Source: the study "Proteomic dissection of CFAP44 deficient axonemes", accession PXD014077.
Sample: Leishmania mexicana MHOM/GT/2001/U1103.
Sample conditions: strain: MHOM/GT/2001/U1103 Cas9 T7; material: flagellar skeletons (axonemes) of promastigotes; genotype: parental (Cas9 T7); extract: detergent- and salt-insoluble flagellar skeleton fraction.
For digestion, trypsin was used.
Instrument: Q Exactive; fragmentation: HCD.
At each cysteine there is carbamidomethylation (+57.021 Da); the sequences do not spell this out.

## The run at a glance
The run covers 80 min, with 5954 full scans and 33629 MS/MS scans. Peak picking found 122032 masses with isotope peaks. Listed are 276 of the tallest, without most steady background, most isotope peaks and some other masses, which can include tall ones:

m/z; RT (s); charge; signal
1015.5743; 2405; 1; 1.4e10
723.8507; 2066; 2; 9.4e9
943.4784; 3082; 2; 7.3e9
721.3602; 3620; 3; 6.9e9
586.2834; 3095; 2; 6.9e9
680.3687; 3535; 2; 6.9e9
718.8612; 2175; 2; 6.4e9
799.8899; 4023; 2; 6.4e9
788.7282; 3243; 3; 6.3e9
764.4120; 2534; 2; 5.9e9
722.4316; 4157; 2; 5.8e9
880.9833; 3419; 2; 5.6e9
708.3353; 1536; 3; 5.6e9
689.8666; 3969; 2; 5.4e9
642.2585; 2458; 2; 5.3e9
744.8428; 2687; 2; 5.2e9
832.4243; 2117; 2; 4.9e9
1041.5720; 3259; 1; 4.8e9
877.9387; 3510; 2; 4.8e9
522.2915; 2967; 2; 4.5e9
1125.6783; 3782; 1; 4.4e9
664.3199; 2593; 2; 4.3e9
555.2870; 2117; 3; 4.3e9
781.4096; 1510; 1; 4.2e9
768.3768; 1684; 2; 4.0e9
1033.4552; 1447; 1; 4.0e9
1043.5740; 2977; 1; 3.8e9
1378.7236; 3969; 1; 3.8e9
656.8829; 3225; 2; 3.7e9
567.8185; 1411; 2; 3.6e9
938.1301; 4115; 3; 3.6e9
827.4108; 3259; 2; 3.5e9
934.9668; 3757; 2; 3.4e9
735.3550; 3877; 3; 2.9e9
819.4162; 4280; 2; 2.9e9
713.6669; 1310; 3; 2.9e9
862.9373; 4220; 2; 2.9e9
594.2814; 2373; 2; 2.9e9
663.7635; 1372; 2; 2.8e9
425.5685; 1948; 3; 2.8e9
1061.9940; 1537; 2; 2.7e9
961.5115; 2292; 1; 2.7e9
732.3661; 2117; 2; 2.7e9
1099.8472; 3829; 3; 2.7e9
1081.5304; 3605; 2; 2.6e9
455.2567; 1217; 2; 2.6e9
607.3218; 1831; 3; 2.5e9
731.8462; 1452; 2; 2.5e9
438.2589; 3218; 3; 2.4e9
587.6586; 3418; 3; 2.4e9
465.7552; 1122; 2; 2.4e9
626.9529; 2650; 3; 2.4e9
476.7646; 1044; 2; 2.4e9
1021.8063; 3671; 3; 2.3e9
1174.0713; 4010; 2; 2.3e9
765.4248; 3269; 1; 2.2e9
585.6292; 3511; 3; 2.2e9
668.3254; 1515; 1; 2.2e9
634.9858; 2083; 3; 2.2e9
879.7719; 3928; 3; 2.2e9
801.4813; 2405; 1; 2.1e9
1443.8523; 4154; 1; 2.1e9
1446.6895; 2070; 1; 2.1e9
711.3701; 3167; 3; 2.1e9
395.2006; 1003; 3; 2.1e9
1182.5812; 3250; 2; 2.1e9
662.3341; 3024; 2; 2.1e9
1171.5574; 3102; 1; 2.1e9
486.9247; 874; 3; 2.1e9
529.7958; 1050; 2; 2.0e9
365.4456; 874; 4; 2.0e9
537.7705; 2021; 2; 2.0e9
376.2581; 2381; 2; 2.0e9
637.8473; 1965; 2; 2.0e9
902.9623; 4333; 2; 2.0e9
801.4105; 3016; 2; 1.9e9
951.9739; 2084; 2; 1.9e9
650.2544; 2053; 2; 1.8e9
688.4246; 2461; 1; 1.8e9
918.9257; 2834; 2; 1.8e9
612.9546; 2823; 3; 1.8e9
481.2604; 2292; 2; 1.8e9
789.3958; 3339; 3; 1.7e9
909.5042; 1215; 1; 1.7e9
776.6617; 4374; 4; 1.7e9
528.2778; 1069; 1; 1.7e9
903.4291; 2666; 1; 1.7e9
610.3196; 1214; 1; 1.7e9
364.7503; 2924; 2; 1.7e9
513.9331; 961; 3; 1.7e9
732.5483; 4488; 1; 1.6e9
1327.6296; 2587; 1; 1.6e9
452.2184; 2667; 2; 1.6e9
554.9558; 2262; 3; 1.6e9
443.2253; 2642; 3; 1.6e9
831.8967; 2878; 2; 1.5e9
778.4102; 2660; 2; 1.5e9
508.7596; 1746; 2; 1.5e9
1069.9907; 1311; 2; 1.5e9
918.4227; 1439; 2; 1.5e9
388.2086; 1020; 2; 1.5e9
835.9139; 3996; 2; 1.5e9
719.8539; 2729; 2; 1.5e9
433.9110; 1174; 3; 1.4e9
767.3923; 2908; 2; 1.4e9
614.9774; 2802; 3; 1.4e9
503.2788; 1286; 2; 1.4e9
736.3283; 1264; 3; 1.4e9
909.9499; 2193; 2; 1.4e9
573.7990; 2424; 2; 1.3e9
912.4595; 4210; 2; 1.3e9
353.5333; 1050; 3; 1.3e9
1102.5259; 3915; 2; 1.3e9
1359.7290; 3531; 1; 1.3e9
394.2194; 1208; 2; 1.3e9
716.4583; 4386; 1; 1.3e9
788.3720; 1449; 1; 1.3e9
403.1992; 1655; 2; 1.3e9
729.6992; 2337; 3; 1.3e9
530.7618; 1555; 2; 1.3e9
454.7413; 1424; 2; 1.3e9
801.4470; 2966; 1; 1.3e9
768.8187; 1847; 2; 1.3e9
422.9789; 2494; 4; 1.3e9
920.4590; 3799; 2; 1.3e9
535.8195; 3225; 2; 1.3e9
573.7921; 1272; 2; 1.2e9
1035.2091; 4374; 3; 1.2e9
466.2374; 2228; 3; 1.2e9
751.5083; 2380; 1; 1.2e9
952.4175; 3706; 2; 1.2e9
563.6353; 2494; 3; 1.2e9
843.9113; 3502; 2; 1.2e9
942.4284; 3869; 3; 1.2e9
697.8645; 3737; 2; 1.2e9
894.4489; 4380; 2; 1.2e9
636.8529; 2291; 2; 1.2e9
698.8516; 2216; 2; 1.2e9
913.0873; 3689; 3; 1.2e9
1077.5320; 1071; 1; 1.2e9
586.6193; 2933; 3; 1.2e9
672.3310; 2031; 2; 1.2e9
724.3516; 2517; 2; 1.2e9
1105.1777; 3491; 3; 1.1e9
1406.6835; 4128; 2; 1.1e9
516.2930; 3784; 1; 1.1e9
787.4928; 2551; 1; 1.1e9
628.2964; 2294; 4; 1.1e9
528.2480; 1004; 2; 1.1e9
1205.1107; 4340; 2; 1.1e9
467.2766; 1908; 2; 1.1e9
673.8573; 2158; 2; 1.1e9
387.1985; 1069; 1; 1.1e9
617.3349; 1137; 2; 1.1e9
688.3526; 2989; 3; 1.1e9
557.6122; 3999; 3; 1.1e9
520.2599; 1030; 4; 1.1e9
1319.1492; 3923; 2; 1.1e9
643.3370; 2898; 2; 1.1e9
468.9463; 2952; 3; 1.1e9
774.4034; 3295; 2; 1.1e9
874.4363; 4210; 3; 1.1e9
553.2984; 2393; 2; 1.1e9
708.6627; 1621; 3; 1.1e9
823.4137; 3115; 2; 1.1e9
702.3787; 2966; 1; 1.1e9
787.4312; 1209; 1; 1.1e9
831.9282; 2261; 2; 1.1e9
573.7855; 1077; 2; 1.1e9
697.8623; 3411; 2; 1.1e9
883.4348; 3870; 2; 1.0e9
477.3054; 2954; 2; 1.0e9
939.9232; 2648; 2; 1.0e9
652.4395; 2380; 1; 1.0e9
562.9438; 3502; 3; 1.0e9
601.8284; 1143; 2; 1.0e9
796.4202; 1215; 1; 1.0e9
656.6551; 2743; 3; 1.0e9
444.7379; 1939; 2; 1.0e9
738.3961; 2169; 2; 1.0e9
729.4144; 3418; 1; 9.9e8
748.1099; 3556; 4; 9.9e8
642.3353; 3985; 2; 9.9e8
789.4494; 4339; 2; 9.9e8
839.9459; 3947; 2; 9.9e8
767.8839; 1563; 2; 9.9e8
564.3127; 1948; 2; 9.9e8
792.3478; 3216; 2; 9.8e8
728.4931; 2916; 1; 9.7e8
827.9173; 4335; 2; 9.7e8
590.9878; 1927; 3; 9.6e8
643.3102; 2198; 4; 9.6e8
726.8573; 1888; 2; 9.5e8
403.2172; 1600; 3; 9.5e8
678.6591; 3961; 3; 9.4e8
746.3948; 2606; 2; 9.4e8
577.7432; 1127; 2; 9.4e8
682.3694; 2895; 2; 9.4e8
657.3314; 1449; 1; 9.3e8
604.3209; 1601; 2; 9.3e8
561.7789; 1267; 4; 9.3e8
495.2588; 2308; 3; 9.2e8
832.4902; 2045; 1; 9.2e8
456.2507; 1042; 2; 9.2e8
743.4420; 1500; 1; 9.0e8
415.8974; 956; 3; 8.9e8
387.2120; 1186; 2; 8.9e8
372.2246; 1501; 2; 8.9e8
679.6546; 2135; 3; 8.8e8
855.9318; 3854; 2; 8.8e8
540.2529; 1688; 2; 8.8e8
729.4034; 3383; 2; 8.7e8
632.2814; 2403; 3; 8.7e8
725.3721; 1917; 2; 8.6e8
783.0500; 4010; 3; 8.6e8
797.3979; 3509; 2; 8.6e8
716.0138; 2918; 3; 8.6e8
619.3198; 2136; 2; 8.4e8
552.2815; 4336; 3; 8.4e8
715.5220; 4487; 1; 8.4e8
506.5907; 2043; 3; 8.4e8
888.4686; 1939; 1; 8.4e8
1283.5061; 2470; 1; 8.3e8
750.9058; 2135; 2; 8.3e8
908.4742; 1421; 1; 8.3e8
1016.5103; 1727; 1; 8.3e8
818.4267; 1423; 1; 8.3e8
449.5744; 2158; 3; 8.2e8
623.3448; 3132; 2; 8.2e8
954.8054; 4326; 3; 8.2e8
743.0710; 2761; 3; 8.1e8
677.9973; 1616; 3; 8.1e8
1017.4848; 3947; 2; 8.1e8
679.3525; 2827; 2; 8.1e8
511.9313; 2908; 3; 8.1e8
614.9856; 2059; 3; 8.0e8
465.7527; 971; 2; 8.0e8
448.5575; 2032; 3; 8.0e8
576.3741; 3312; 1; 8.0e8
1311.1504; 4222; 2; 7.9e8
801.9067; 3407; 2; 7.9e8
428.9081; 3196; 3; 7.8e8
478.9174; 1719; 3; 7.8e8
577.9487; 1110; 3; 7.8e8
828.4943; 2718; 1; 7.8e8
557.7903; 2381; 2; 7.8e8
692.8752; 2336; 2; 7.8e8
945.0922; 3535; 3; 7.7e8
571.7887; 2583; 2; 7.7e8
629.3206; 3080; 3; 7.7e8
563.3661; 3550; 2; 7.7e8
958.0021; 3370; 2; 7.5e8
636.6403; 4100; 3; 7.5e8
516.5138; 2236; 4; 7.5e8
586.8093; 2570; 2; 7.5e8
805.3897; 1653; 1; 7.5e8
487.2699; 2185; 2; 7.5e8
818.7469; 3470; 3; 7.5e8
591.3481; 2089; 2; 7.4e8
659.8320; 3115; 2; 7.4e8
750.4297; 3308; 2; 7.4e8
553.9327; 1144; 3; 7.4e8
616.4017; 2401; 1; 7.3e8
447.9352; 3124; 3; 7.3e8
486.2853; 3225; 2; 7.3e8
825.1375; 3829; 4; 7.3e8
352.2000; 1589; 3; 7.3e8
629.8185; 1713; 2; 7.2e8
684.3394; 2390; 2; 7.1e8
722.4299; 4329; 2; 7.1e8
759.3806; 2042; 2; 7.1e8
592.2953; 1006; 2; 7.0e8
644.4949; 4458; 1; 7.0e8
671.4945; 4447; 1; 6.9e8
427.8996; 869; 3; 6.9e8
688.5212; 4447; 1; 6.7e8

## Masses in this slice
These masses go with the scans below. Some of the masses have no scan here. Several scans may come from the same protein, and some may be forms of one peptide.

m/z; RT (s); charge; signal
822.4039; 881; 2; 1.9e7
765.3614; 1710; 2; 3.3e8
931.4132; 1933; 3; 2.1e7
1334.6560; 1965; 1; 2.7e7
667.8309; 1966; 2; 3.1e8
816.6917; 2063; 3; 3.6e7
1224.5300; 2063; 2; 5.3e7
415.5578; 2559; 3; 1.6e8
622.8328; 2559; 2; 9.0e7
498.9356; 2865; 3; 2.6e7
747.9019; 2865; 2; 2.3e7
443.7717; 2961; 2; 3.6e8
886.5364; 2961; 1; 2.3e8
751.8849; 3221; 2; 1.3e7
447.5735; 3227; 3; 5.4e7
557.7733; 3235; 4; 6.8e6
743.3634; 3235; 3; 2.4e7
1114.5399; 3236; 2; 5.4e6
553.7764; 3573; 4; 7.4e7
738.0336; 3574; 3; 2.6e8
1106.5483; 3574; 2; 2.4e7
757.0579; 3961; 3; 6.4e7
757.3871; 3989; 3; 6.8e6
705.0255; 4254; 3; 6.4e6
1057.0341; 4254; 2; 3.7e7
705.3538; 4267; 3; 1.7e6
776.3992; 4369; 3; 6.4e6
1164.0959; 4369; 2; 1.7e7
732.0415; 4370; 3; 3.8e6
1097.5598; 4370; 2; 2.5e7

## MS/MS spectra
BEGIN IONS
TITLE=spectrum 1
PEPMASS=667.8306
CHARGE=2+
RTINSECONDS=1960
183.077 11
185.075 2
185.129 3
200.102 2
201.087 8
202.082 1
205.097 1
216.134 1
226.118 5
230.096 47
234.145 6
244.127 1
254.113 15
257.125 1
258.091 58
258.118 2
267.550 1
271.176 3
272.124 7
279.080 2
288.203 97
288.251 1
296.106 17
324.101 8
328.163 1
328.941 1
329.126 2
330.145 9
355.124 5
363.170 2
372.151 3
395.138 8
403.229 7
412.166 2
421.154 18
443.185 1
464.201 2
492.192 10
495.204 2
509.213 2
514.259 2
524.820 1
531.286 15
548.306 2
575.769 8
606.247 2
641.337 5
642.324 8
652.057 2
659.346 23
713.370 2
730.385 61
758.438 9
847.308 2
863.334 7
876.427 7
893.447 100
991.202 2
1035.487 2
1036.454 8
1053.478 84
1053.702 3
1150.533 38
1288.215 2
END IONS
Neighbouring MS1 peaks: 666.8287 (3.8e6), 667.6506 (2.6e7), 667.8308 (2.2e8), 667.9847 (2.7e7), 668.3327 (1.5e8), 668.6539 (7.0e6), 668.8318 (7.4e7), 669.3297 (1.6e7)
Fragment matches:
185.129: b2
200.102: internal AQ
230.096: internal PC-CO
257.125: internal QQ
258.091: internal PC
271.176: y2-NH3
288.203: y2
296.106: internal CY-CO
324.101: internal CY
328.163: internal AQQ
329.126: internal APC
372.151: internal QQD
395.138: internal CYA
403.229: y3
421.154: internal PCY
443.185: internal AQQD
492.192: internal APCY
514.259: y4-NH3
531.286: y4
575.769: y9 2+
641.337: y5-H2O
642.324: y5-NH3
659.346: y5
730.385: y6
876.427: y7-NH3
893.447: y7
1036.454: y8-NH3
1053.478: y8
1150.533: y9
Suggested sequence: LAPCYAQQDLR
Reliability: 0.99
Other possibilities: none
Source protein: Soluble NSF attachment protein, SNAP family protein (LMXM_02_0310, E9AJJ4)

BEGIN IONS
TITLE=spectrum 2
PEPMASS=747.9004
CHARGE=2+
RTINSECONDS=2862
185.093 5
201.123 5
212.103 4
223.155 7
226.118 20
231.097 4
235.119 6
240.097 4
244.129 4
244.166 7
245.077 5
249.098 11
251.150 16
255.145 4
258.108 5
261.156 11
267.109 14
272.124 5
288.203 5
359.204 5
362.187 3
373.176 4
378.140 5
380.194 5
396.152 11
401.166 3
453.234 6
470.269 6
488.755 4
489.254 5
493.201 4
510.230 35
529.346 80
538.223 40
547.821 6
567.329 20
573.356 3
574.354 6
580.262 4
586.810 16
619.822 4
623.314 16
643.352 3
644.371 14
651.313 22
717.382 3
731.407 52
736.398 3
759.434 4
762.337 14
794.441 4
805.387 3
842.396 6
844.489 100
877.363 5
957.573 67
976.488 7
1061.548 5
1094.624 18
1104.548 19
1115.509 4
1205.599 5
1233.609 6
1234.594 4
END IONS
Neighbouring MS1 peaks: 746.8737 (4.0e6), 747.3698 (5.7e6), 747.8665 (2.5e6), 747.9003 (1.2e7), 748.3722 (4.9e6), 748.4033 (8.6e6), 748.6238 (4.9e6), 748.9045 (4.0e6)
Fragment matches:
201.123: internal LS
223.155: internal HL-CO
244.129: a3
249.098: internal EH-H2O
251.150: internal HL
267.109: internal EH
272.124: b3
288.203: y2
378.140: internal EEH-H2O
380.194: internal EHL
396.152: internal EEH
401.166: b4
510.230: a5
529.346: y5
538.223: b5
547.821: y10 2+
623.314: a6
644.371: y6
651.313: b6
731.407: y7
844.489: y8
957.573: y9
1094.624: y10
Suggested sequence: AAEEHLLSDGLALR
Reliability: 0.99
Other possibilities: none
Source protein: Soluble NSF attachment protein, SNAP family protein (LMXM_02_0310, E9AJJ4)

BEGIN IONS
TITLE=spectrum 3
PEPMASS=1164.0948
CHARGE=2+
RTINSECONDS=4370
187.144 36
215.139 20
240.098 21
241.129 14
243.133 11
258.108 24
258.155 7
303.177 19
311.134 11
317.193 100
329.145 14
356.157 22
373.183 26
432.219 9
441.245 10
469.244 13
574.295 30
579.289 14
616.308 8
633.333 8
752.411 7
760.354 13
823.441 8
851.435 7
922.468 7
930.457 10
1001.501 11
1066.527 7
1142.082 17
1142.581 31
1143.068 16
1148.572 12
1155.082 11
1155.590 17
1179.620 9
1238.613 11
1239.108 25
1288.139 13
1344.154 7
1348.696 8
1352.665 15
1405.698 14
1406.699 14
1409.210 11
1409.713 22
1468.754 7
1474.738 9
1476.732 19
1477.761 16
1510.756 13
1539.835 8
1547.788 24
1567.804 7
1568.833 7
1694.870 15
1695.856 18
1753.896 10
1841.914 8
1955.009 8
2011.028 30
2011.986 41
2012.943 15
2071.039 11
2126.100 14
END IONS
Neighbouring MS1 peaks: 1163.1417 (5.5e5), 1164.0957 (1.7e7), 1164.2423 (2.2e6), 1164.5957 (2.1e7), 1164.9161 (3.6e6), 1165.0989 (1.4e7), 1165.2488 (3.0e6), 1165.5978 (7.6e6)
Fragment matches:
240.098: internal GEA-H2O
241.129: b2-NH3
258.108: internal GEA
258.155: b2
317.193: y3
329.145: internal GEAA
356.157: b3-NH3
373.183: b3
432.219: y4
469.244: b4-NH3
574.295: y6
616.308: b5-NH3
633.333: b5
760.354: y8
823.441: a7
851.435: b7
922.468: b8
930.457: y10
1001.501: y11
1066.527: b10
1148.572: y12
1155.082: p-H2O 2+
1155.590: p-NH3 2+
1179.620: b11
1348.696: y14
1405.698: y15
1406.699: y15 13C
1468.754: b14
1476.732: y16
1539.835: a15
1547.788: y17
1567.804: b15
1694.870: y18
1753.896: b17
1841.914: y19
1955.009: y20
2011.028: b20
Suggested sequence: TRDLFFAAGSLFAAVGEAADAAR
Reliability: 0.99
Other possibilities: none
Source protein: Soluble NSF attachment protein, SNAP family protein (LMXM_02_0310, E9AJJ4)

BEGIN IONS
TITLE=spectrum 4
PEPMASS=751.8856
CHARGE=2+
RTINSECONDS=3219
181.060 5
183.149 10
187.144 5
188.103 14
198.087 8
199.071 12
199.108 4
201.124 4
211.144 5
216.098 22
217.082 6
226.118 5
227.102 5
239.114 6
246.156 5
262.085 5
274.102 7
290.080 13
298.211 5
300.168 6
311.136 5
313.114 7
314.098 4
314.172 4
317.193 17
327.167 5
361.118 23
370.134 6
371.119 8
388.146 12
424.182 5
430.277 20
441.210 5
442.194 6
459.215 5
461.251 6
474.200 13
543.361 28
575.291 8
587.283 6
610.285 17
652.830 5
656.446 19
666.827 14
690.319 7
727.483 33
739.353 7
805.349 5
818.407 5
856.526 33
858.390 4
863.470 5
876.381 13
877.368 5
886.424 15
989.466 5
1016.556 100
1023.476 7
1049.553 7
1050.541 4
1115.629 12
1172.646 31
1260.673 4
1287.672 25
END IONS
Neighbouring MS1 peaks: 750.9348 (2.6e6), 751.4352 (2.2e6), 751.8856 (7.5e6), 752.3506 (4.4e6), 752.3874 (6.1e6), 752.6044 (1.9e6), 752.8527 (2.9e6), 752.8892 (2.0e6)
Fragment matches:
188.103: a2
198.087: b2-H2O
199.071: b2-NH3
216.098: b2
217.082: internal TN(deam)
246.156: y2
262.085: internal CE-CO
274.102: internal TN(deam)G
290.080: internal CE
298.211: internal AII
300.168: y3-NH3
313.114: b3-H2O
314.098: b3-NH3
314.172: internal EAI
317.193: y3
361.118: internal CEA
370.134: b4-H2O
371.119: b4-NH3
388.146: b4
430.277: y4
474.200: internal CEAI
543.361: y5
656.446: y6
727.483: y7
856.526: y8
1016.556: y9
1115.629: y10
1172.646: y11
1287.672: y12
Suggested sequence: NTN(deam)GVCEAIIIAAR
Reliability: 0.99
Other possibilities: none
Source protein: Soluble NSF attachment protein, SNAP family protein (LMXM_02_0310, E9AJJ4)

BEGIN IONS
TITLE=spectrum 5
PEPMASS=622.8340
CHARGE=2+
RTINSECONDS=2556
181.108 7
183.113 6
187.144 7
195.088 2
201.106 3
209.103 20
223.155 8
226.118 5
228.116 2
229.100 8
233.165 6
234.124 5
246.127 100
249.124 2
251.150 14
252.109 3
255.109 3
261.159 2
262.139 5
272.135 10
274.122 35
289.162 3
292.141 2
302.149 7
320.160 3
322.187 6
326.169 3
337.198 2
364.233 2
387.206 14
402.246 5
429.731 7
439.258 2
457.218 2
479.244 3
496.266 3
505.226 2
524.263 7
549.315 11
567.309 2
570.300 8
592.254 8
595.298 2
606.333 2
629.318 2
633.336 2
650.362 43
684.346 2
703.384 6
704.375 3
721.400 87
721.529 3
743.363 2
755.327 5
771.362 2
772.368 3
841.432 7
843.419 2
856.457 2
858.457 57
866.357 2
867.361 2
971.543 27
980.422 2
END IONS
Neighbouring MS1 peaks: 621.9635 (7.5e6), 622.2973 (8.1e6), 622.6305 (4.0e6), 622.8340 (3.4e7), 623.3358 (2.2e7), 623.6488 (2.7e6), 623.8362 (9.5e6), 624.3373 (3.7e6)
Fragment matches:
181.108: internal HA-CO
209.103: internal HA
223.155: internal LH-CO
233.165: internal FI-CO
246.127: a2
249.124: internal TF
251.150: internal LH
261.159: internal FI
272.135: y2-NH3
274.122: b2
289.162: y2
302.149: internal ATF-H2O
320.160: internal ATF
322.187: internal LHA
364.233: internal LLH
387.206: b3
402.246: y3
429.731: y7 2+
457.218: internal HATF
496.266: a4
524.263: b4
549.315: y4
567.309: a5
595.298: b5
633.336: y5-NH3
650.362: y5
703.384: y6-H2O
704.375: y6-NH3
721.400: y6
841.432: y7-NH3
843.419: b7
858.457: y7
971.543: y8
Suggested sequence: CLLHATFINR
Reliability: 0.99
Other possibilities: none
Source protein: Soluble NSF attachment protein, SNAP family protein (LMXM_02_0310, E9AJJ4)

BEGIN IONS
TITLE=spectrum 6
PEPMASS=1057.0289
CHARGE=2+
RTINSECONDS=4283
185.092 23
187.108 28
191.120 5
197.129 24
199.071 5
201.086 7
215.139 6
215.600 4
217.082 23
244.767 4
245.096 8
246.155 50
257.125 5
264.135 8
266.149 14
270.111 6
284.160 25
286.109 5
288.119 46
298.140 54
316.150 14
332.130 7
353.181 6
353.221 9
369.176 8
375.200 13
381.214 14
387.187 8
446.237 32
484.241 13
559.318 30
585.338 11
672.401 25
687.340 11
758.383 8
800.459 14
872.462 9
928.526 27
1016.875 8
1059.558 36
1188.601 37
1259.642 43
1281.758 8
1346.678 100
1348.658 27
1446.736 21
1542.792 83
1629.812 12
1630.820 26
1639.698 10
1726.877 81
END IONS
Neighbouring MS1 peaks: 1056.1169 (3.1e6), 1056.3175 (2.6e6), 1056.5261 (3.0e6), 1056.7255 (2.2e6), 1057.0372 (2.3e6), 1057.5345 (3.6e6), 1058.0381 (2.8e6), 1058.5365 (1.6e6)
Fragment matches:
185.092: internal PS
187.108: b2
197.129: internal PV
199.071: internal SE-H2O
201.086: internal EA
217.082: internal SE
246.155: y2
257.125: internal QQ
266.149: internal SPV-H2O
284.160: internal SPV
288.119: internal SEA
298.140: b3-H2O
316.150: b3
332.130: internal AEM
353.181: internal APSP
369.176: b4-H2O
375.200: y3
381.214: internal PSPV
387.187: b4
446.237: y4
484.241: b5
559.318: y5
672.401: y6
800.459: y7
928.526: y8
1059.558: y9
1188.601: y10
1259.642: y11
1346.678: y12
1542.792: y14
1629.812: y15
1726.877: y16
Suggested sequence: VSEAPSPVSAEMQQLLAEAR
Reliability: 0.90
Other possibilities: none
Source protein: Soluble NSF attachment protein, SNAP family protein (LMXM_02_0310, E9AJJ4)

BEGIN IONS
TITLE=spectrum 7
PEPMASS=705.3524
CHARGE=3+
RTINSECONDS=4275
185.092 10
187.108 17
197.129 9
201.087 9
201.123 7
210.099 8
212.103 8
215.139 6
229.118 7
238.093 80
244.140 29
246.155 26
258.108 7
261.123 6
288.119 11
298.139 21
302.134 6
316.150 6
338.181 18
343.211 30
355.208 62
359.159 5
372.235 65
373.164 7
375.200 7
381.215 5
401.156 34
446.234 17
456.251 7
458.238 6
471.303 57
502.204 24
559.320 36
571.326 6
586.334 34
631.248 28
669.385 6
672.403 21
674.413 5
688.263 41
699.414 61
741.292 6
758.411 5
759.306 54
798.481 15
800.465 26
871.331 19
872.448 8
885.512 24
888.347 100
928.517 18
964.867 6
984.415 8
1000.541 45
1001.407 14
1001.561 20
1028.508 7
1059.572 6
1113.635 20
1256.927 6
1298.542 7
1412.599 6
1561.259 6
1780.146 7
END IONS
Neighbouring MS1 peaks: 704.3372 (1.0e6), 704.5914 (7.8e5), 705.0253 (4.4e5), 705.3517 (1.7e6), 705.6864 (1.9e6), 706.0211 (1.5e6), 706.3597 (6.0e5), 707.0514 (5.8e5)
Fragment matches:
187.108: b2
246.155: y2
298.139: b3-H2O
316.150: b3
375.200: y3
446.234: y4
456.251: y8-NH3 2+
559.320: y5
672.403: y6
800.465: y7
928.517: y8
1059.572: y9
Suggested sequence: VSEAPSPVSAEMQQLLAEAR with an M+1 precursor
Reliability: 0.90
Other possibilities: none
Source protein: Soluble NSF attachment protein, SNAP family protein (LMXM_02_0310, E9AJJ4)

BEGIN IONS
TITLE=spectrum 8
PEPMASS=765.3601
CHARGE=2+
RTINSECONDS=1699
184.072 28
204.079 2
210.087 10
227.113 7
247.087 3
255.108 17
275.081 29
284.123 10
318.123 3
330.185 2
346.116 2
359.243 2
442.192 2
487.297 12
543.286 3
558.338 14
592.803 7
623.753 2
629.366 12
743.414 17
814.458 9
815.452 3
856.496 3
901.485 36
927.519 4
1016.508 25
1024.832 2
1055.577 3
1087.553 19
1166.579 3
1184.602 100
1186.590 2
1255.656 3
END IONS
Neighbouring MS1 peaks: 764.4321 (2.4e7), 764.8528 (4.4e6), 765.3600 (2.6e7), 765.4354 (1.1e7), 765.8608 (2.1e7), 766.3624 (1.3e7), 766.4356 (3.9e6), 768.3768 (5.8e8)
Fragment matches:
247.087: a3
275.081: b3
284.123: internal PAD
318.123: a4
346.116: b4
359.243: y3
442.192: internal PADSA
487.297: y5
558.338: y6
592.803: y13 2+
629.366: y7
743.414: y8
814.458: y9
901.485: y10
1016.508: y11
1087.553: y12
1166.579: y13-H2O
1184.602: y13
1255.656: y14
Suggested sequence: GGCAPADSANAAGAALR
Reliability: 0.99
Other possibilities: none
Source protein: Soluble NSF attachment protein, SNAP family protein (LMXM_02_0310, E9AJJ4)

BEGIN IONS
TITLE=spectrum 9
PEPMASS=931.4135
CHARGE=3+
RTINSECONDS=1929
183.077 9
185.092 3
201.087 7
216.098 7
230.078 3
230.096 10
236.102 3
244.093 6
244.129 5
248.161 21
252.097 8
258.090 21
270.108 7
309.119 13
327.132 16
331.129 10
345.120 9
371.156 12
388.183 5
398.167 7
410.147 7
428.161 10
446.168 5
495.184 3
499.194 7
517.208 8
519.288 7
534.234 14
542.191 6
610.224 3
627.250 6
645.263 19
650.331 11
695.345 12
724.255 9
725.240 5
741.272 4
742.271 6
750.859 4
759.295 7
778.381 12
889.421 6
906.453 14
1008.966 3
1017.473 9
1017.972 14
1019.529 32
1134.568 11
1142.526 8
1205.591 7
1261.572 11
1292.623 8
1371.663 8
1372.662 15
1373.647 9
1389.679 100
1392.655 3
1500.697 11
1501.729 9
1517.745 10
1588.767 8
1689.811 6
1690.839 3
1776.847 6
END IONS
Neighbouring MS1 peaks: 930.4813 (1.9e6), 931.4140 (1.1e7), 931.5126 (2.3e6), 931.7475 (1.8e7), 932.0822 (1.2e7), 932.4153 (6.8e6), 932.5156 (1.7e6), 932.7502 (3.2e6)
Fragment matches:
183.077: b2-H2O
185.092: internal PS
201.087: b2
216.098: internal ASG
230.078: internal DN
230.096: internal PC-CO
244.093: internal GAD
248.161: y2
258.090: internal PC
270.108: b3-H2O
327.132: b4-H2O
345.120: internal PCS
371.156: internal PSAD
388.183: internal STAQ
398.167: b5-H2O
446.168: internal PCST
517.208: internal PCSTA
519.288: y4
645.263: internal PCSTAQ
650.331: y5
695.345: y12 2+
741.272: b8-H2O
742.271: b8-NH3
750.859: y13-NH3 2+
759.295: b8
778.381: y6
889.421: y7-NH3
906.453: y7
1008.966: y18-NH3 2+
1017.473: y18 2+
1017.972: y18 2+ 13C
1019.529: y8
1134.568: y9
1205.591: y10
1292.623: y11
1371.663: y12-H2O
1372.662: y12-NH3
1389.679: y12
1500.697: y13-NH3
1517.745: y13
1588.767: y14
1689.811: y15
1776.847: y16
Suggested sequence: EASGADNNPCSTAQPSADLQQMRDTK
Reliability: 0.99
Other possibilities: none
Source protein: Soluble NSF attachment protein, SNAP family protein (LMXM_02_0310, E9AJJ4)

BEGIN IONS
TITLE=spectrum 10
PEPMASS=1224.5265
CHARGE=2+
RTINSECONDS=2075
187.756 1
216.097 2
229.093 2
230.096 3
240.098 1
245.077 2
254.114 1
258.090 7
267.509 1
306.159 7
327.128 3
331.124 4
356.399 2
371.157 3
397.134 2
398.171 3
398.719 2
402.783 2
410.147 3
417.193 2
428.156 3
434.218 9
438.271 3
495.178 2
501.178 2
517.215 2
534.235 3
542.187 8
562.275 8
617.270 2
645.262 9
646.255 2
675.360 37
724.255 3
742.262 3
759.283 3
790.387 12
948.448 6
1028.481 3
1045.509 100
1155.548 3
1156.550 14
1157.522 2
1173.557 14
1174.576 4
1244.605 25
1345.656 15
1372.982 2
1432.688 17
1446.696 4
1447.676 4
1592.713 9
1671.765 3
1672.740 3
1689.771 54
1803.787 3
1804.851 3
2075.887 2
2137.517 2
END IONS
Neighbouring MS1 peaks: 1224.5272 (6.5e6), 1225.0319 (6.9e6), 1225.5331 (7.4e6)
Against scan 9, this peptide measures about 344.18 Da lighter. Recurring here: scan 9's b8. Shifted by that mass: that scan's y5 to 306.159 (y2 here), y7 to 562.275 (y4 here), y8 to 675.360 (y5 here), y9 to 790.387 (y6 here), y11 to 948.448 (y8 here).
Fragment matches:
216.097: internal ASG
229.093: internal NN
230.096: internal PC-CO
258.090: internal PC
306.159: y2
327.128: b4-H2O
331.124: internal SGAD
371.157: internal PSAD
398.171: b5-H2O
417.193: y3-NH3
434.218: y3
562.275: y4
645.262: internal PCSTAQ
675.360: y5
742.262: b8-NH3
759.283: b8
790.387: y6
948.448: y8
1028.481: y9-NH3
1045.509: y9
1155.548: y10-H2O
1156.550: y10-NH3
1173.557: y10
1244.605: y11
1345.656: y12
1432.688: y13
1592.713: y14
1671.765: y15-H2O
1672.740: y15-NH3
1689.771: y15
Suggested sequence: EASGADNNPCSTAQPSADLQQMR
Reliability: 0.99
Other possibilities: none
Source protein: Soluble NSF attachment protein, SNAP family protein (LMXM_02_0310, E9AJJ4)

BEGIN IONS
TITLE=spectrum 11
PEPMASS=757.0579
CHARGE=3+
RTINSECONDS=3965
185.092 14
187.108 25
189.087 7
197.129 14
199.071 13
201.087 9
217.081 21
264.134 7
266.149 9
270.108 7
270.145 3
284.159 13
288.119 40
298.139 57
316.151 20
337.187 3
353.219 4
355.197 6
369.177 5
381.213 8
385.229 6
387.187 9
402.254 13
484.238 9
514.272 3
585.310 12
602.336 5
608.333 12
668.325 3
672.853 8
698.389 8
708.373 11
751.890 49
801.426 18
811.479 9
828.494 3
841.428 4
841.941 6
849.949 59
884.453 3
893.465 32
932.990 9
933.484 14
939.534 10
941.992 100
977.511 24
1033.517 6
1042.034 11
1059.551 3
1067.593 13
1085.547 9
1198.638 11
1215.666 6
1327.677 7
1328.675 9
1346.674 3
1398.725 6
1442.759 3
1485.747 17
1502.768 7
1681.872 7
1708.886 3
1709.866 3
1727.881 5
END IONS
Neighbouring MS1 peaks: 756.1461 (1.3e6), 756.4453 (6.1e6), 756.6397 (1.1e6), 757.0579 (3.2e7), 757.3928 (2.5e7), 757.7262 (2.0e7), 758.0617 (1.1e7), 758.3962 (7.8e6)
Compared with scan 6, this peptide measures about 156.11 Da heavier. Recurring here: scan 6's b2, b3, b4 and b5. Shifted by that mass: that scan's y2 to 402.254 (y3 here), y4 to 602.336 (y5 here), y6 to 828.494 (y7 here), y9 to 1215.666 (y10 here), y12 to 1502.768 (y13 here).
Fragment matches:
185.092: internal PS
187.108: b2
189.087: internal SE-CO
197.129: internal PV
199.071: internal SE-H2O
201.087: internal EA
217.081: internal SE
266.149: y4 2+
270.108: internal SEA-H2O
284.159: internal SPV
288.119: internal SEA
298.139: b3-H2O
316.151: b3
355.197: internal PVSA
369.177: b4-H2O
381.213: internal PSPV
385.229: y3-NH3
387.187: b4
402.254: y3
484.238: b5
514.272: y4-NH3
585.310: y5-NH3
602.336: y5
608.333: y10 2+
668.325: b7
672.853: y11 2+
698.389: y6-NH3
708.373: y12 2+
751.890: y13 2+
801.426: y14 2+
811.479: y7-NH3
828.494: y7
841.428: y15-NH3 2+
849.949: y15 2+
884.453: y16-H2O 2+
893.465: y16 2+
932.990: y17-H2O 2+
933.484: y17-NH3 2+
939.534: y8-NH3
941.992: y17 2+
977.511: y18 2+
1033.517: y19-NH3 2+
1042.034: y19 2+
1067.593: y9-NH3
1085.547: y20 2+
1198.638: y10-NH3
1215.666: y10
1327.677: y11-NH3
1328.675: y11-NH3 13C
1398.725: y12-NH3
1485.747: y13-NH3
1502.768: y13
1681.872: y15-NH3
Suggested sequence: VSEAPSPVSAEMQQLLAEARR
Reliability: 0.99
Other possibilities: none
Source protein: Soluble NSF attachment protein, SNAP family protein (LMXM_02_0310, E9AJJ4)

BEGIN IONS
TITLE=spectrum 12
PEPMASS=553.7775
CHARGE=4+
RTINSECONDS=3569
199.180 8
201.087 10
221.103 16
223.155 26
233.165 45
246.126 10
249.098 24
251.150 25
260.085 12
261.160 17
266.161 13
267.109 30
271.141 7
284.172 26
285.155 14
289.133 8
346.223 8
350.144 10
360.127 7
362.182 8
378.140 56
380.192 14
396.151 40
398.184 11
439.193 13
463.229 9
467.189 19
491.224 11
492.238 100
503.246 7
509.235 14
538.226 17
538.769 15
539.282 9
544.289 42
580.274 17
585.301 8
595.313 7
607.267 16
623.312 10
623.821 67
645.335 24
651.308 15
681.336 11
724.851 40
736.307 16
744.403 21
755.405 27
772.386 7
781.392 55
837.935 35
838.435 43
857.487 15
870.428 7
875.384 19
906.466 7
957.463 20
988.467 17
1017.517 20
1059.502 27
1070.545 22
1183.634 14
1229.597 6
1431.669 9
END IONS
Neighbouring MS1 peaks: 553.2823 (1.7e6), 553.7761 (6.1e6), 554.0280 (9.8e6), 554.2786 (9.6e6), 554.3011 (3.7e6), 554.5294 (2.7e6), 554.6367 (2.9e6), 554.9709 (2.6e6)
Compared with scan 2, this peptide measures about 717.29 Da heavier. Recurring here: scan 2's b5 and b6. Moved by the same mass, divided by the ion's charge: that scan's y10 2+ to 906.466 (y15 2+ here).
Fragment matches:
260.085: internal SDG
289.133: y2-NH3
362.182: internal EHL-H2O
378.140: internal EEH-H2O
380.192: internal EHL
396.151: internal EEH
467.189: internal AEEH
492.238: y3
503.246: y7 2+
509.235: internal EEHL
538.226: b5
538.769: y8 2+
595.313: y9 2+
607.267: y4
623.312: a6
623.821: y10 2+
651.308: b6
681.336: y11 2+
724.851: y12 2+
736.307: y5
772.386: y13-H2O 2+
781.392: y13 2+
837.935: y14 2+
838.435: y14 2+ 13C
875.384: y6-NH3
906.466: y15 2+
988.467: y7-NH3
1059.502: y8-NH3
1431.669: y12-NH3
Suggested sequence: AAEEHLLSDGLALREDWMR
Reliability: 0.99
Other possibilities: none
Source protein: Soluble NSF attachment protein, SNAP family protein (LMXM_02_0310, E9AJJ4)

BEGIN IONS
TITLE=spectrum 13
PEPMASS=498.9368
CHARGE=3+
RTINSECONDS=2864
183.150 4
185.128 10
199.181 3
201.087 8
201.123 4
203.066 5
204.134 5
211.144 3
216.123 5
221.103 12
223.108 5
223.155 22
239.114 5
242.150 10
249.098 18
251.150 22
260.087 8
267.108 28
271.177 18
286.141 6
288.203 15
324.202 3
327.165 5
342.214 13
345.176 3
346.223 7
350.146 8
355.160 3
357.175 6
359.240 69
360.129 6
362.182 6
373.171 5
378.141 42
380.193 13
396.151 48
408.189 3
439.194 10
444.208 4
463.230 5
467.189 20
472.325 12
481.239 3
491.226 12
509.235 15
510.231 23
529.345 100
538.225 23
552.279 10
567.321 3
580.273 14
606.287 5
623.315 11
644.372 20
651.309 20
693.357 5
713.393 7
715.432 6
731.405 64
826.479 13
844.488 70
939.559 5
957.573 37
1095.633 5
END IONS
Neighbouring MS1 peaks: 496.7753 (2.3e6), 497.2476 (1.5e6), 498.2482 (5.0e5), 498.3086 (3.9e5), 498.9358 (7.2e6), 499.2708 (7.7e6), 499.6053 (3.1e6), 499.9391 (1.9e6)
The same neutral mass as scan 2, in a different charge state and at about the same time. Shared peaks include that scan's b5, b6, y2, y5, y6, y7, y8 and y9.
Fragment matches:
185.128: internal LA
201.087: internal AE
201.123: internal LS
203.066: internal SD
223.155: internal HL-CO
239.114: internal EH-CO
242.150: internal GLA
249.098: internal EH-H2O
251.150: internal HL
260.087: internal SDG
267.108: internal EH
271.177: y2-NH3
286.141: internal DGL
288.203: y2
342.214: y3-NH3
357.175: internal DGLA
359.240: y3
362.182: internal EHL-H2O
373.171: internal LSDG
378.141: internal EEH-H2O
380.193: internal EHL
396.151: internal EEH
467.189: internal AEEH
472.325: y4
509.235: internal EEHL
510.231: a5
529.345: y5
538.225: b5
623.315: a6
644.372: y6
651.309: b6
713.393: y7-H2O
731.405: y7
826.479: y8-H2O
844.488: y8
939.559: y9-H2O
957.573: y9
Suggested sequence: AAEEHLLSDGLALR
Reliability: 0.99
Other possibilities: none
Source protein: Soluble NSF attachment protein, SNAP family protein (LMXM_02_0310, E9AJJ4)

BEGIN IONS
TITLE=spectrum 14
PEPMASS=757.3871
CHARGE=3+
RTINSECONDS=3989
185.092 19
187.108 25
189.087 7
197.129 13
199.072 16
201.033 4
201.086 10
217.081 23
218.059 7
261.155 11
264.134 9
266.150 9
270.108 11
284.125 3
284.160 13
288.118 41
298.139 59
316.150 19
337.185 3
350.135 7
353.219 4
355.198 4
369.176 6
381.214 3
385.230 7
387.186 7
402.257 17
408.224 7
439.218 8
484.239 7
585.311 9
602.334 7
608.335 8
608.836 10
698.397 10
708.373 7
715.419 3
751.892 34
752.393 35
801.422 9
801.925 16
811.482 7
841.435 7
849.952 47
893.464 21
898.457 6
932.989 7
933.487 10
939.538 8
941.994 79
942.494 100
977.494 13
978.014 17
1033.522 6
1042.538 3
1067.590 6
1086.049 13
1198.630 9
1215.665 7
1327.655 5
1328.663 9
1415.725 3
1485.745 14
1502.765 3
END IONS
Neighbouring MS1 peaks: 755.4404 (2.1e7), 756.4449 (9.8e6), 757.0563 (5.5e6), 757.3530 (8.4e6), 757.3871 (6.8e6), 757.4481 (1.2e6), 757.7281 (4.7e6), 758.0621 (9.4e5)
Fragment matches:
185.092: internal PS
187.108: b2
189.087: internal SE-CO
197.129: internal PV
199.072: internal SE-H2O
201.086: internal EA
217.081: internal SE
266.150: y4 2+
270.108: internal SEA-H2O
284.160: internal SPV
288.118: internal SEA
298.139: b3-H2O
316.150: b3
355.198: internal PVSA
369.176: b4-H2O
381.214: internal PSPV
385.230: y3-NH3
387.186: b4
402.257: y3
484.239: b5
585.311: y5-NH3
602.334: y5
608.335: y10 2+
608.836: y10 2+ 13C
698.397: y6-NH3
708.373: y12 2+
715.419: y6
751.892: y13 2+
752.393: y13 2+ 13C
801.422: y14 2+
801.925: y14 2+ 13C
811.482: y7-NH3
841.435: y15-NH3 2+
849.952: y15 2+
893.464: y16 2+
932.989: y17-H2O 2+
933.487: y17-NH3 2+
939.538: y8-NH3
941.994: y17 2+
942.494: y17 2+ 13C
977.494: y18 2+
1033.522: y19-NH3 2+
1067.590: y9-NH3
1198.630: y10-NH3
1215.665: y10
1327.655: y11-NH3
1328.663: y11-NH3 13C
1415.725: y12
1485.745: y13-NH3
1502.765: y13
Suggested sequence: VSEAPSPVSAEMQQLLAEARR with an M+1 precursor
Reliability: 0.90
Other possibilities: none
Source protein: Soluble NSF attachment protein, SNAP family protein (LMXM_02_0310, E9AJJ4)

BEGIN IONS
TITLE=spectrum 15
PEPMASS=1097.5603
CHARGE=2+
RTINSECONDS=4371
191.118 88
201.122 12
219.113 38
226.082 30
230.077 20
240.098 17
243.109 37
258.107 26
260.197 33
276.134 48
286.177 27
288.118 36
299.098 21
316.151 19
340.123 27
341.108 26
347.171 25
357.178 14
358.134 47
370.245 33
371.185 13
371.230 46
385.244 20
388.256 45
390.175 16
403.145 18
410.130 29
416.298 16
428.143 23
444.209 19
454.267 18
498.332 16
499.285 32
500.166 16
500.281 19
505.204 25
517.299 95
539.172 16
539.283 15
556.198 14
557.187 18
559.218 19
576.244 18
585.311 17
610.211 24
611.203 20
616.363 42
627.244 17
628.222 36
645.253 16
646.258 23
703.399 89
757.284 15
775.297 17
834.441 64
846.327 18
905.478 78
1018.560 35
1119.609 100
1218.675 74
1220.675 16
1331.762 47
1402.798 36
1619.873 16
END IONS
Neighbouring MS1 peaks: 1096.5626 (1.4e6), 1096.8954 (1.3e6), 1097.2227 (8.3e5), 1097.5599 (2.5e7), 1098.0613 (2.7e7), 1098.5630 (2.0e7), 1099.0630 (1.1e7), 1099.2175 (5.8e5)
Fragment matches:
191.118: a2
201.122: internal VT
219.113: b2
230.077: internal ND
240.098: internal EQ-H2O
243.109: internal QN
258.107: internal EQ
260.197: y2
276.134: internal FQ
286.177: internal TLA
288.118: internal SEA
316.151: internal SVE
347.171: b3
357.178: internal VEQ
358.134: internal QND
370.245: y3-H2O
371.230: y3-NH3
385.244: internal ALVT
388.256: y3
390.175: internal FQN
403.145: internal DSEA
444.209: internal SVEQ
499.285: y4-H2O
505.204: internal FQND
517.299: y4
559.218: b5-NH3
576.244: b5
616.363: y5
703.399: y6
775.297: b7-NH3
834.441: y7
846.327: b8-NH3
905.478: y8
1018.560: y9
1119.609: y10
1218.675: y11
1331.762: y12
1402.798: y13
Suggested sequence: AFQNDSEALVTLAMSVEQLK
Reliability: 0.99
Other possibilities: none
Source protein: Soluble NSF attachment protein, SNAP family protein (LMXM_02_0310, E9AJJ4)

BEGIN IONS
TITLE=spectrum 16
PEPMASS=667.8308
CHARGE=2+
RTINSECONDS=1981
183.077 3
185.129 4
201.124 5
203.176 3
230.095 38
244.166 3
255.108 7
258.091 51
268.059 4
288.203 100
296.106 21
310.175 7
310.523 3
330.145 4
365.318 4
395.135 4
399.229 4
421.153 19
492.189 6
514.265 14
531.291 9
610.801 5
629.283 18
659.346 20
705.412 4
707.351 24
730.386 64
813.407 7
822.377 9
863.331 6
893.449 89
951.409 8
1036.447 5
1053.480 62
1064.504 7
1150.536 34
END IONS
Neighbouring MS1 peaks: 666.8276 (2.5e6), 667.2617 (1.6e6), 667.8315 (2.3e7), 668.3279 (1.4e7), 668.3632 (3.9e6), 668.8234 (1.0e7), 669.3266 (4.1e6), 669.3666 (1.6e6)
The same precursor as scan 1 and at about the same time. Shared peaks include scan 1's b2, y2, y4, y5, y6, y7, y8 and y9.
Fragment matches:
185.129: b2
230.095: internal PC-CO
258.091: internal PC
288.203: y2
421.153: internal PCY
492.189: internal APCY
514.265: y4-NH3
531.291: y4
659.346: y5
730.386: y6
893.449: y7
1036.447: y8-NH3
1053.480: y8
1150.536: y9
Suggested sequence: LAPCYAQQDLR
Reliability: 0.99
Other possibilities: none
Source protein: Soluble NSF attachment protein, SNAP family protein (LMXM_02_0310, E9AJJ4)

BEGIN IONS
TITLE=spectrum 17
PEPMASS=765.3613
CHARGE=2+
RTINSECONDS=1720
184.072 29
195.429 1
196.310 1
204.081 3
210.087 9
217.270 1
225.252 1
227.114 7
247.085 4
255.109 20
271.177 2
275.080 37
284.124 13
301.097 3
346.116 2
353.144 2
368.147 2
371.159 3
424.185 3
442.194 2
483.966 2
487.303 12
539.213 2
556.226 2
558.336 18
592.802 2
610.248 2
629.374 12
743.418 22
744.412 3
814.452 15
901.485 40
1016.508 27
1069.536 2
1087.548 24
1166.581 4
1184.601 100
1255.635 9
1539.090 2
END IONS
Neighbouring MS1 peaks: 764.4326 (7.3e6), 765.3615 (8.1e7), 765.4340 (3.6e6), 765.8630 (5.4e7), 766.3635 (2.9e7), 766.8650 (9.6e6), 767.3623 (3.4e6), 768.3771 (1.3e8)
The same precursor as scan 8 and at about the same time. Shared peaks include that scan's y8, y9, y10, y11, y12, y13, y13 2+ and y14.
Fragment matches:
247.085: a3
271.177: y2-NH3
275.080: b3
284.124: internal PAD
346.116: b4
371.159: internal PADS
442.194: internal PADSA
487.303: y5
558.336: y6
592.802: y13 2+
629.374: y7
743.418: y8
814.452: y9
901.485: y10
1016.508: y11
1069.536: y12-H2O
1087.548: y12
1166.581: y13-H2O
1184.601: y13
1255.635: y14
Suggested sequence: GGCAPADSANAAGAALR
Reliability: 0.99
Other possibilities: none
Source protein: Soluble NSF attachment protein, SNAP family protein (LMXM_02_0310, E9AJJ4)

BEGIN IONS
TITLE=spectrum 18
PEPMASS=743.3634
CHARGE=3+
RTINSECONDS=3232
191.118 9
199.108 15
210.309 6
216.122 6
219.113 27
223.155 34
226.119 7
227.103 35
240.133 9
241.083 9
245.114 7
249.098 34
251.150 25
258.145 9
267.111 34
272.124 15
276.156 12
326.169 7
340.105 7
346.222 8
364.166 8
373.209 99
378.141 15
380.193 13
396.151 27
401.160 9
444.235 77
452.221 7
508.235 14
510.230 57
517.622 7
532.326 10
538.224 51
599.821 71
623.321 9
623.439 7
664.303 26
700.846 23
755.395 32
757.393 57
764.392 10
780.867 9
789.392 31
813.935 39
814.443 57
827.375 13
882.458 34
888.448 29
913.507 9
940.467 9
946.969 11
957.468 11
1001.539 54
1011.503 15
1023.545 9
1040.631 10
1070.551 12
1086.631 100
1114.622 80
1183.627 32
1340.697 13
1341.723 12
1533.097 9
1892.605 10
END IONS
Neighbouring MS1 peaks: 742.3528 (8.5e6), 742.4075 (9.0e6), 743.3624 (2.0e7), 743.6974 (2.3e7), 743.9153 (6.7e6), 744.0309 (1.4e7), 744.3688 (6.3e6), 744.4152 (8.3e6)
Relative to scan 12, the neutral mass is about 15.99 Da heavier. Recurring here: that scan's b5. Moved by the same mass, divided by the ion's charge: scan 12's y3 to 508.235, y13 2+ to 789.392.
Fragment matches:
272.124: b3
401.160: b4
444.235: y3-CH4SO
508.235: y3
510.230: a5
538.224: b5
757.393: y13-CH4SO 2+
764.392: b7
780.867: y13-NH3 2+
789.392: y13 2+
Suggested sequence: AAEEHLLSDGLALREDWM(ox)R
Reliability: 0.90
Other possibilities: none
Source protein: Soluble NSF attachment protein, SNAP family protein (LMXM_02_0310, E9AJJ4)

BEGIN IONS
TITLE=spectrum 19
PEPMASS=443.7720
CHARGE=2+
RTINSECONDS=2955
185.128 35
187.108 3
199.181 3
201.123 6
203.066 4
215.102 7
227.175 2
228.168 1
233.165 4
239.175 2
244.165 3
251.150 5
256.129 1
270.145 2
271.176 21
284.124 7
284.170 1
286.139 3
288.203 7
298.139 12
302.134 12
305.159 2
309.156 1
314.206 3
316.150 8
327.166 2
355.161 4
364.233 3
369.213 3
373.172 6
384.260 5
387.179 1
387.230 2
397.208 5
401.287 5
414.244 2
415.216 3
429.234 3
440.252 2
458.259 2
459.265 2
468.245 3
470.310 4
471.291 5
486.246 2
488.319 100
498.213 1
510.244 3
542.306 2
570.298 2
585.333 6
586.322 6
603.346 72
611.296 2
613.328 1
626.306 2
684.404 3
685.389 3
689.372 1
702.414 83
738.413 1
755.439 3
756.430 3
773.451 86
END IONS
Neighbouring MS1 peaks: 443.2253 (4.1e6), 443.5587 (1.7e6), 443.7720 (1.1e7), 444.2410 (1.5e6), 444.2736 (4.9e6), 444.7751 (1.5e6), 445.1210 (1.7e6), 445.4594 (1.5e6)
Fragment matches:
185.128: b2
187.108: internal VD-CO
199.181: internal LL-CO
201.123: internal SL
203.066: internal DS
215.102: internal VD
227.175: internal LL
271.176: y2-NH3
284.124: internal VDS-H2O
286.139: internal AVD
288.203: y2
298.139: internal DSL-H2O
302.134: internal VDS
314.206: internal SLL
316.150: internal DSL
373.172: internal AVDS
384.260: y3-NH3
387.230: y7 2+
401.287: y3
415.216: internal VDSL
429.234: internal DSLL
468.245: b5-H2O
470.310: y4-H2O
471.291: y4-NH3
488.319: y4
585.333: y5-H2O
586.322: y5-NH3
603.346: y5
684.404: y6-H2O
685.389: y6-NH3
702.414: y6
755.439: y7-H2O
756.430: y7-NH3
773.451: y7
Suggested sequence: IAVDSLLR
Reliability: 0.99
Other possibilities: none
Source protein: Soluble NSF attachment protein, SNAP family protein (LMXM_02_0310, E9AJJ4)

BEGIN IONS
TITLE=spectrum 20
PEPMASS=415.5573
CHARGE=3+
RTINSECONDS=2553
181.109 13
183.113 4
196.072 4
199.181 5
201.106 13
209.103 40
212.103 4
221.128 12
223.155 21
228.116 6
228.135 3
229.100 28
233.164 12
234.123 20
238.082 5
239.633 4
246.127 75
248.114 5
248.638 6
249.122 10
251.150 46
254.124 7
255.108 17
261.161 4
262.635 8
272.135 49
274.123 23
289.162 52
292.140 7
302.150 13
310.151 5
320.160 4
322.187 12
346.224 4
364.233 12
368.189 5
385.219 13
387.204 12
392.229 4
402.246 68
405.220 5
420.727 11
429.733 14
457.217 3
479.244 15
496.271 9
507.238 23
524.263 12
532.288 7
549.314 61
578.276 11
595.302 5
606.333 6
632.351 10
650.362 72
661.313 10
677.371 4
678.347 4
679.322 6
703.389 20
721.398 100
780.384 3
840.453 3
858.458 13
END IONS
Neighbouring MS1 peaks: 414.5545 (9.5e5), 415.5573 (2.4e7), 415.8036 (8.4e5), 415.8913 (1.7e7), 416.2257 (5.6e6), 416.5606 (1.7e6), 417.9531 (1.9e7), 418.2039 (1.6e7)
The same neutral mass as scan 5, in a different charge state and at about the same time. The peaks in common include scan 5's b5, y2, y3, y4, y5, y6, y7 and y7 2+.
Fragment matches:
181.109: internal HA-CO
209.103: internal HA
221.128: internal TF-CO
223.155: internal LH-CO
228.135: internal IN
233.164: internal FI-CO
246.127: a2
249.122: internal TF
251.150: internal LH
261.161: internal FI
262.635: b4 2+
272.135: y2-NH3
274.123: b2
289.162: y2
292.140: internal HAT-H2O
302.150: internal ATF-H2O
310.151: internal HAT
320.160: internal ATF
322.187: internal LHA
364.233: internal LLH
385.219: y3-NH3
387.204: b3
402.246: y3
420.727: y7-H2O 2+
429.733: y7 2+
457.217: internal HATF
496.271: a4
524.263: b4
532.288: y4-NH3
549.314: y4
595.302: b5
632.351: y5-H2O
650.362: y5
703.389: y6-H2O
721.398: y6
840.453: y7-H2O
858.458: y7
Suggested sequence: CLLHATFINR
Reliability: 0.99
Other possibilities: none
Source protein: Soluble NSF attachment protein, SNAP family protein (LMXM_02_0310, E9AJJ4)

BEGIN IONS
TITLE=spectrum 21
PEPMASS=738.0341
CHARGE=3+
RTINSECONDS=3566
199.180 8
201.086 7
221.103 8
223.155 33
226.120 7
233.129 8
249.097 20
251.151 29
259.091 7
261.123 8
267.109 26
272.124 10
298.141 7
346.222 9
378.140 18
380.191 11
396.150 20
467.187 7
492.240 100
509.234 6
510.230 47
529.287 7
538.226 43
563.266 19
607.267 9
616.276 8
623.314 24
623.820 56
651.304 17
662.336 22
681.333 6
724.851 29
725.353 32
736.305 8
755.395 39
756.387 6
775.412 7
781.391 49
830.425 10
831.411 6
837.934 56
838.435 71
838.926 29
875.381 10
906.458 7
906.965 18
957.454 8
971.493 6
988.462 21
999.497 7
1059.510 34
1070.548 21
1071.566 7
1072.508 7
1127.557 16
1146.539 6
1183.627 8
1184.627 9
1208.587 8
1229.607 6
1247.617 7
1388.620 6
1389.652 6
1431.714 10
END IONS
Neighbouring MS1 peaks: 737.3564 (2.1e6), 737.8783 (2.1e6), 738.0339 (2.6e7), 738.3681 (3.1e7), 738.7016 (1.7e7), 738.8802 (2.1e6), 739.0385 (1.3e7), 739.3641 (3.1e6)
The same neutral mass as scan 12, at another charge and at about the same time. The peaks in common include scan 12's y4, y5, y10 2+, y11 2+, y12 2+, y13 2+, y14 2+ and y15 2+.
Fragment matches:
272.124: b3
378.140: internal EEH-H2O
380.191: internal EHL
396.150: internal EEH
467.187: internal AEEH
492.240: y3
509.234: internal EEHL
510.230: a5
538.226: b5
607.267: y4
623.314: a6
623.820: y10 2+
651.304: b6
681.333: y11 2+
724.851: y12 2+
725.353: y12 2+ 13C
736.305: y5
781.391: y13 2+
837.934: y14 2+
838.435: y14 2+ 13C
875.381: y6-NH3
906.458: y15 2+
988.462: y7-NH3
1059.510: y8-NH3
1229.607: y10-NH3
Suggested sequence: AAEEHLLSDGLALREDWMR
Reliability: 0.99
Other possibilities: none
Source protein: Soluble NSF attachment protein, SNAP family protein (LMXM_02_0310, E9AJJ4)

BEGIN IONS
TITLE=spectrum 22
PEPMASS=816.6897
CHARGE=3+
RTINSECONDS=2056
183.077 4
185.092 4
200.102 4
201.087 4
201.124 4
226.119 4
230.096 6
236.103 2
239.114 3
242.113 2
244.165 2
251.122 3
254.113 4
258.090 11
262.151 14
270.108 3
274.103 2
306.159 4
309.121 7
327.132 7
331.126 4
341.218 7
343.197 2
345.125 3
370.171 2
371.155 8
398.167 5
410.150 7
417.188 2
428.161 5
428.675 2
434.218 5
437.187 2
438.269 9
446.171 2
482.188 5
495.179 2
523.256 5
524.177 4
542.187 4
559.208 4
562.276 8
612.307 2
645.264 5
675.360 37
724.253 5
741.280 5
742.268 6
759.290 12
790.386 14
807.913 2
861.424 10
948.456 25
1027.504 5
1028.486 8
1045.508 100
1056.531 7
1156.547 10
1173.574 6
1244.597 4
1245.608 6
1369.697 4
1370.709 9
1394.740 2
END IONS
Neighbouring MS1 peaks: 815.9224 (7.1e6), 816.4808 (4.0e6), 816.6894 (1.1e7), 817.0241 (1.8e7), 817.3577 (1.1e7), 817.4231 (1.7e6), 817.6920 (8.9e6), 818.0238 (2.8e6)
Same neutral mass as scan 10, at another charge and at about the same time. The peaks in common include that scan's y3, y4, y5, y6, y8, y9, y10 and y11.
Fragment matches:
183.077: b2-H2O
185.092: internal PS
200.102: internal AQ
201.087: b2
226.119: internal QP
230.096: internal PC-CO
258.090: internal PC
270.108: b3-H2O
274.103: internal SAD
306.159: y2
327.132: b4-H2O
331.126: internal SGAD
345.125: internal PCS
371.155: internal PSAD
398.167: b5-H2O
417.188: y3-NH3
434.218: y3
446.171: internal PCST
523.256: y9 2+
562.276: y4
645.264: internal PCSTAQ
675.360: y5
741.280: b8-H2O
742.268: b8-NH3
759.290: b8
790.386: y6
861.424: y7
948.456: y8
1027.504: y9-H2O
1028.486: y9-NH3
1045.508: y9
1156.547: y10-NH3
1173.574: y10
1244.597: y11
1245.608: y11 13C
Suggested sequence: EASGADNNPCSTAQPSADLQQMR
Reliability: 0.99
Other possibilities: none
Source protein: Soluble NSF attachment protein, SNAP family protein (LMXM_02_0310, E9AJJ4)

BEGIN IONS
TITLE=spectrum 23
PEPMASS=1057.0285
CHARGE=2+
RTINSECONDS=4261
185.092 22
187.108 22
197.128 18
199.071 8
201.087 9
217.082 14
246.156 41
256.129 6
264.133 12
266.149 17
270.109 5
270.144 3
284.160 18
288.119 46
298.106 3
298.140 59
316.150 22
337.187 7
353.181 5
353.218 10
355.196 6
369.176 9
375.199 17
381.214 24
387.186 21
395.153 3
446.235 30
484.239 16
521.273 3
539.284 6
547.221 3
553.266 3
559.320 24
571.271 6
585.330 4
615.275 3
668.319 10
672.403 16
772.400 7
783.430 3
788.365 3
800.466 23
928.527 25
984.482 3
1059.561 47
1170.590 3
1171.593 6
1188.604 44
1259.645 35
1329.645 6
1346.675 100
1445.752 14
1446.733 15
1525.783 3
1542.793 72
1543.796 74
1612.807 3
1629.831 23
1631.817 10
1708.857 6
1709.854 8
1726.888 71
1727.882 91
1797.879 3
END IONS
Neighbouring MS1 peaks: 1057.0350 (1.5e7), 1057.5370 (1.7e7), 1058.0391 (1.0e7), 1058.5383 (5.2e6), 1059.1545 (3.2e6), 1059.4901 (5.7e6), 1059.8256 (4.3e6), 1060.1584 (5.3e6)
Same precursor as scan 6 and at about the same time. Shared peaks include that scan's y8, y9, y10, y11, y12, y14, y15 and y16.
Fragment matches:
185.092: internal PS
187.108: b2
197.128: internal PV
199.071: internal SE-H2O
201.087: internal EA
217.082: internal SE
246.156: y2
256.129: internal APS
266.149: internal SPV-H2O
270.109: internal SEA-H2O
284.160: internal SPV
288.119: internal SEA
298.140: b3-H2O
316.150: b3
353.181: internal APSP
355.196: internal PVSA
369.176: b4-H2O
375.199: y3
381.214: internal PSPV
387.186: b4
446.235: y4
484.239: b5
539.284: internal PSPVSA
553.266: b6-H2O
559.320: y5
571.271: b6
668.319: b7
672.403: y6
783.430: y7-NH3
800.466: y7
928.527: y8
1059.561: y9
1170.590: y10-H2O
1188.604: y10
1259.645: y11
1329.645: y12-NH3
1346.675: y12
1445.752: y13
1542.793: y14
1543.796: y14 13C
1612.807: y15-NH3
1629.831: y15
1708.857: y16-H2O
1709.854: y16-NH3
1726.888: y16
1727.882: y16 13C
Suggested sequence: VSEAPSPVSAEMQQLLAEAR
Reliability: 0.90
Other possibilities: none
Source protein: Soluble NSF attachment protein, SNAP family protein (LMXM_02_0310, E9AJJ4)

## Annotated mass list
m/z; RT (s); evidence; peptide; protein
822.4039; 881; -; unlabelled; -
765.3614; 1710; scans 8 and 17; GGCAPADSANAAGAALR; Soluble NSF attachment protein, SNAP family protein (E9AJJ4)
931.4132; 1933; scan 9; EASGADNNPCSTAQPSADLQQMRDTK; Soluble NSF attachment protein, SNAP family protein (E9AJJ4)
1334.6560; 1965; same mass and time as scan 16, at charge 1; LAPCYAQQDLR; Soluble NSF attachment protein, SNAP family protein (E9AJJ4)
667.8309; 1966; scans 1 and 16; LAPCYAQQDLR; Soluble NSF attachment protein, SNAP family protein (E9AJJ4)
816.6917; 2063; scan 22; EASGADNNPCSTAQPSADLQQMR; Soluble NSF attachment protein, SNAP family protein (E9AJJ4)
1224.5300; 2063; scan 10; EASGADNNPCSTAQPSADLQQMR; Soluble NSF attachment protein, SNAP family protein (E9AJJ4)
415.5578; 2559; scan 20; CLLHATFINR; Soluble NSF attachment protein, SNAP family protein (E9AJJ4)
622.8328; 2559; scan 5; CLLHATFINR; Soluble NSF attachment protein, SNAP family protein (E9AJJ4)
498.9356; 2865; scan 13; AAEEHLLSDGLALR; Soluble NSF attachment protein, SNAP family protein (E9AJJ4)
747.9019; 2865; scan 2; AAEEHLLSDGLALR; Soluble NSF attachment protein, SNAP family protein (E9AJJ4)
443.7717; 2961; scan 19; IAVDSLLR; Soluble NSF attachment protein, SNAP family protein (E9AJJ4)
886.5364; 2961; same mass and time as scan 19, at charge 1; IAVDSLLR; Soluble NSF attachment protein, SNAP family protein (E9AJJ4)
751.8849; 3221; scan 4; NTN(deam)GVCEAIIIAAR; Soluble NSF attachment protein, SNAP family protein (E9AJJ4)
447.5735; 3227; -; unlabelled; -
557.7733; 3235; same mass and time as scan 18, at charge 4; AAEEHLLSDGLALREDWM(ox)R; Soluble NSF attachment protein, SNAP family protein (E9AJJ4)
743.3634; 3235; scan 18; AAEEHLLSDGLALREDWM(ox)R; Soluble NSF attachment protein, SNAP family protein (E9AJJ4)
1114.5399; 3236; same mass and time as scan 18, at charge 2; AAEEHLLSDGLALREDWM(ox)R; Soluble NSF attachment protein, SNAP family protein (E9AJJ4)
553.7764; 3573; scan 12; AAEEHLLSDGLALREDWMR; Soluble NSF attachment protein, SNAP family protein (E9AJJ4)
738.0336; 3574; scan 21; AAEEHLLSDGLALREDWMR; Soluble NSF attachment protein, SNAP family protein (E9AJJ4)
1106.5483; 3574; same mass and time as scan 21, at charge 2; AAEEHLLSDGLALREDWMR; Soluble NSF attachment protein, SNAP family protein (E9AJJ4)
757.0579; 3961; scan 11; VSEAPSPVSAEMQQLLAEARR; Soluble NSF attachment protein, SNAP family protein (E9AJJ4)
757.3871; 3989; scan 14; VSEAPSPVSAEMQQLLAEARR with an M+1 precursor; Soluble NSF attachment protein, SNAP family protein (E9AJJ4)
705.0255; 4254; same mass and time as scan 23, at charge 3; VSEAPSPVSAEMQQLLAEAR; Soluble NSF attachment protein, SNAP family protein (E9AJJ4)
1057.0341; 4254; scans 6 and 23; VSEAPSPVSAEMQQLLAEAR; Soluble NSF attachment protein, SNAP family protein (E9AJJ4)
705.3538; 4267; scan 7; VSEAPSPVSAEMQQLLAEAR with an M+1 precursor; Soluble NSF attachment protein, SNAP family protein (E9AJJ4)
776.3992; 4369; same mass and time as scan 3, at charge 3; TRDLFFAAGSLFAAVGEAADAAR; Soluble NSF attachment protein, SNAP family protein (E9AJJ4)
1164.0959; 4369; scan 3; TRDLFFAAGSLFAAVGEAADAAR; Soluble NSF attachment protein, SNAP family protein (E9AJJ4)
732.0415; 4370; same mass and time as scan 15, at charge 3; AFQNDSEALVTLAMSVEQLK; Soluble NSF attachment protein, SNAP family protein (E9AJJ4)
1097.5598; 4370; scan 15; AFQNDSEALVTLAMSVEQLK; Soluble NSF attachment protein, SNAP family protein (E9AJJ4)

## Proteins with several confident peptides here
- Scans 1, 2, 3, 4, 5, 6, 7, 8, 9, 10, 11, 12, 13, 14, 15, 16, 17, 18, 19, 20, 21, 22 and 23: 13 peptides of Soluble NSF attachment protein, SNAP family protein (LMXM_02_0310, E9AJJ4). These scans cover residues 108-164, 251-271, 275-346 and 352-370 of its 669 residues.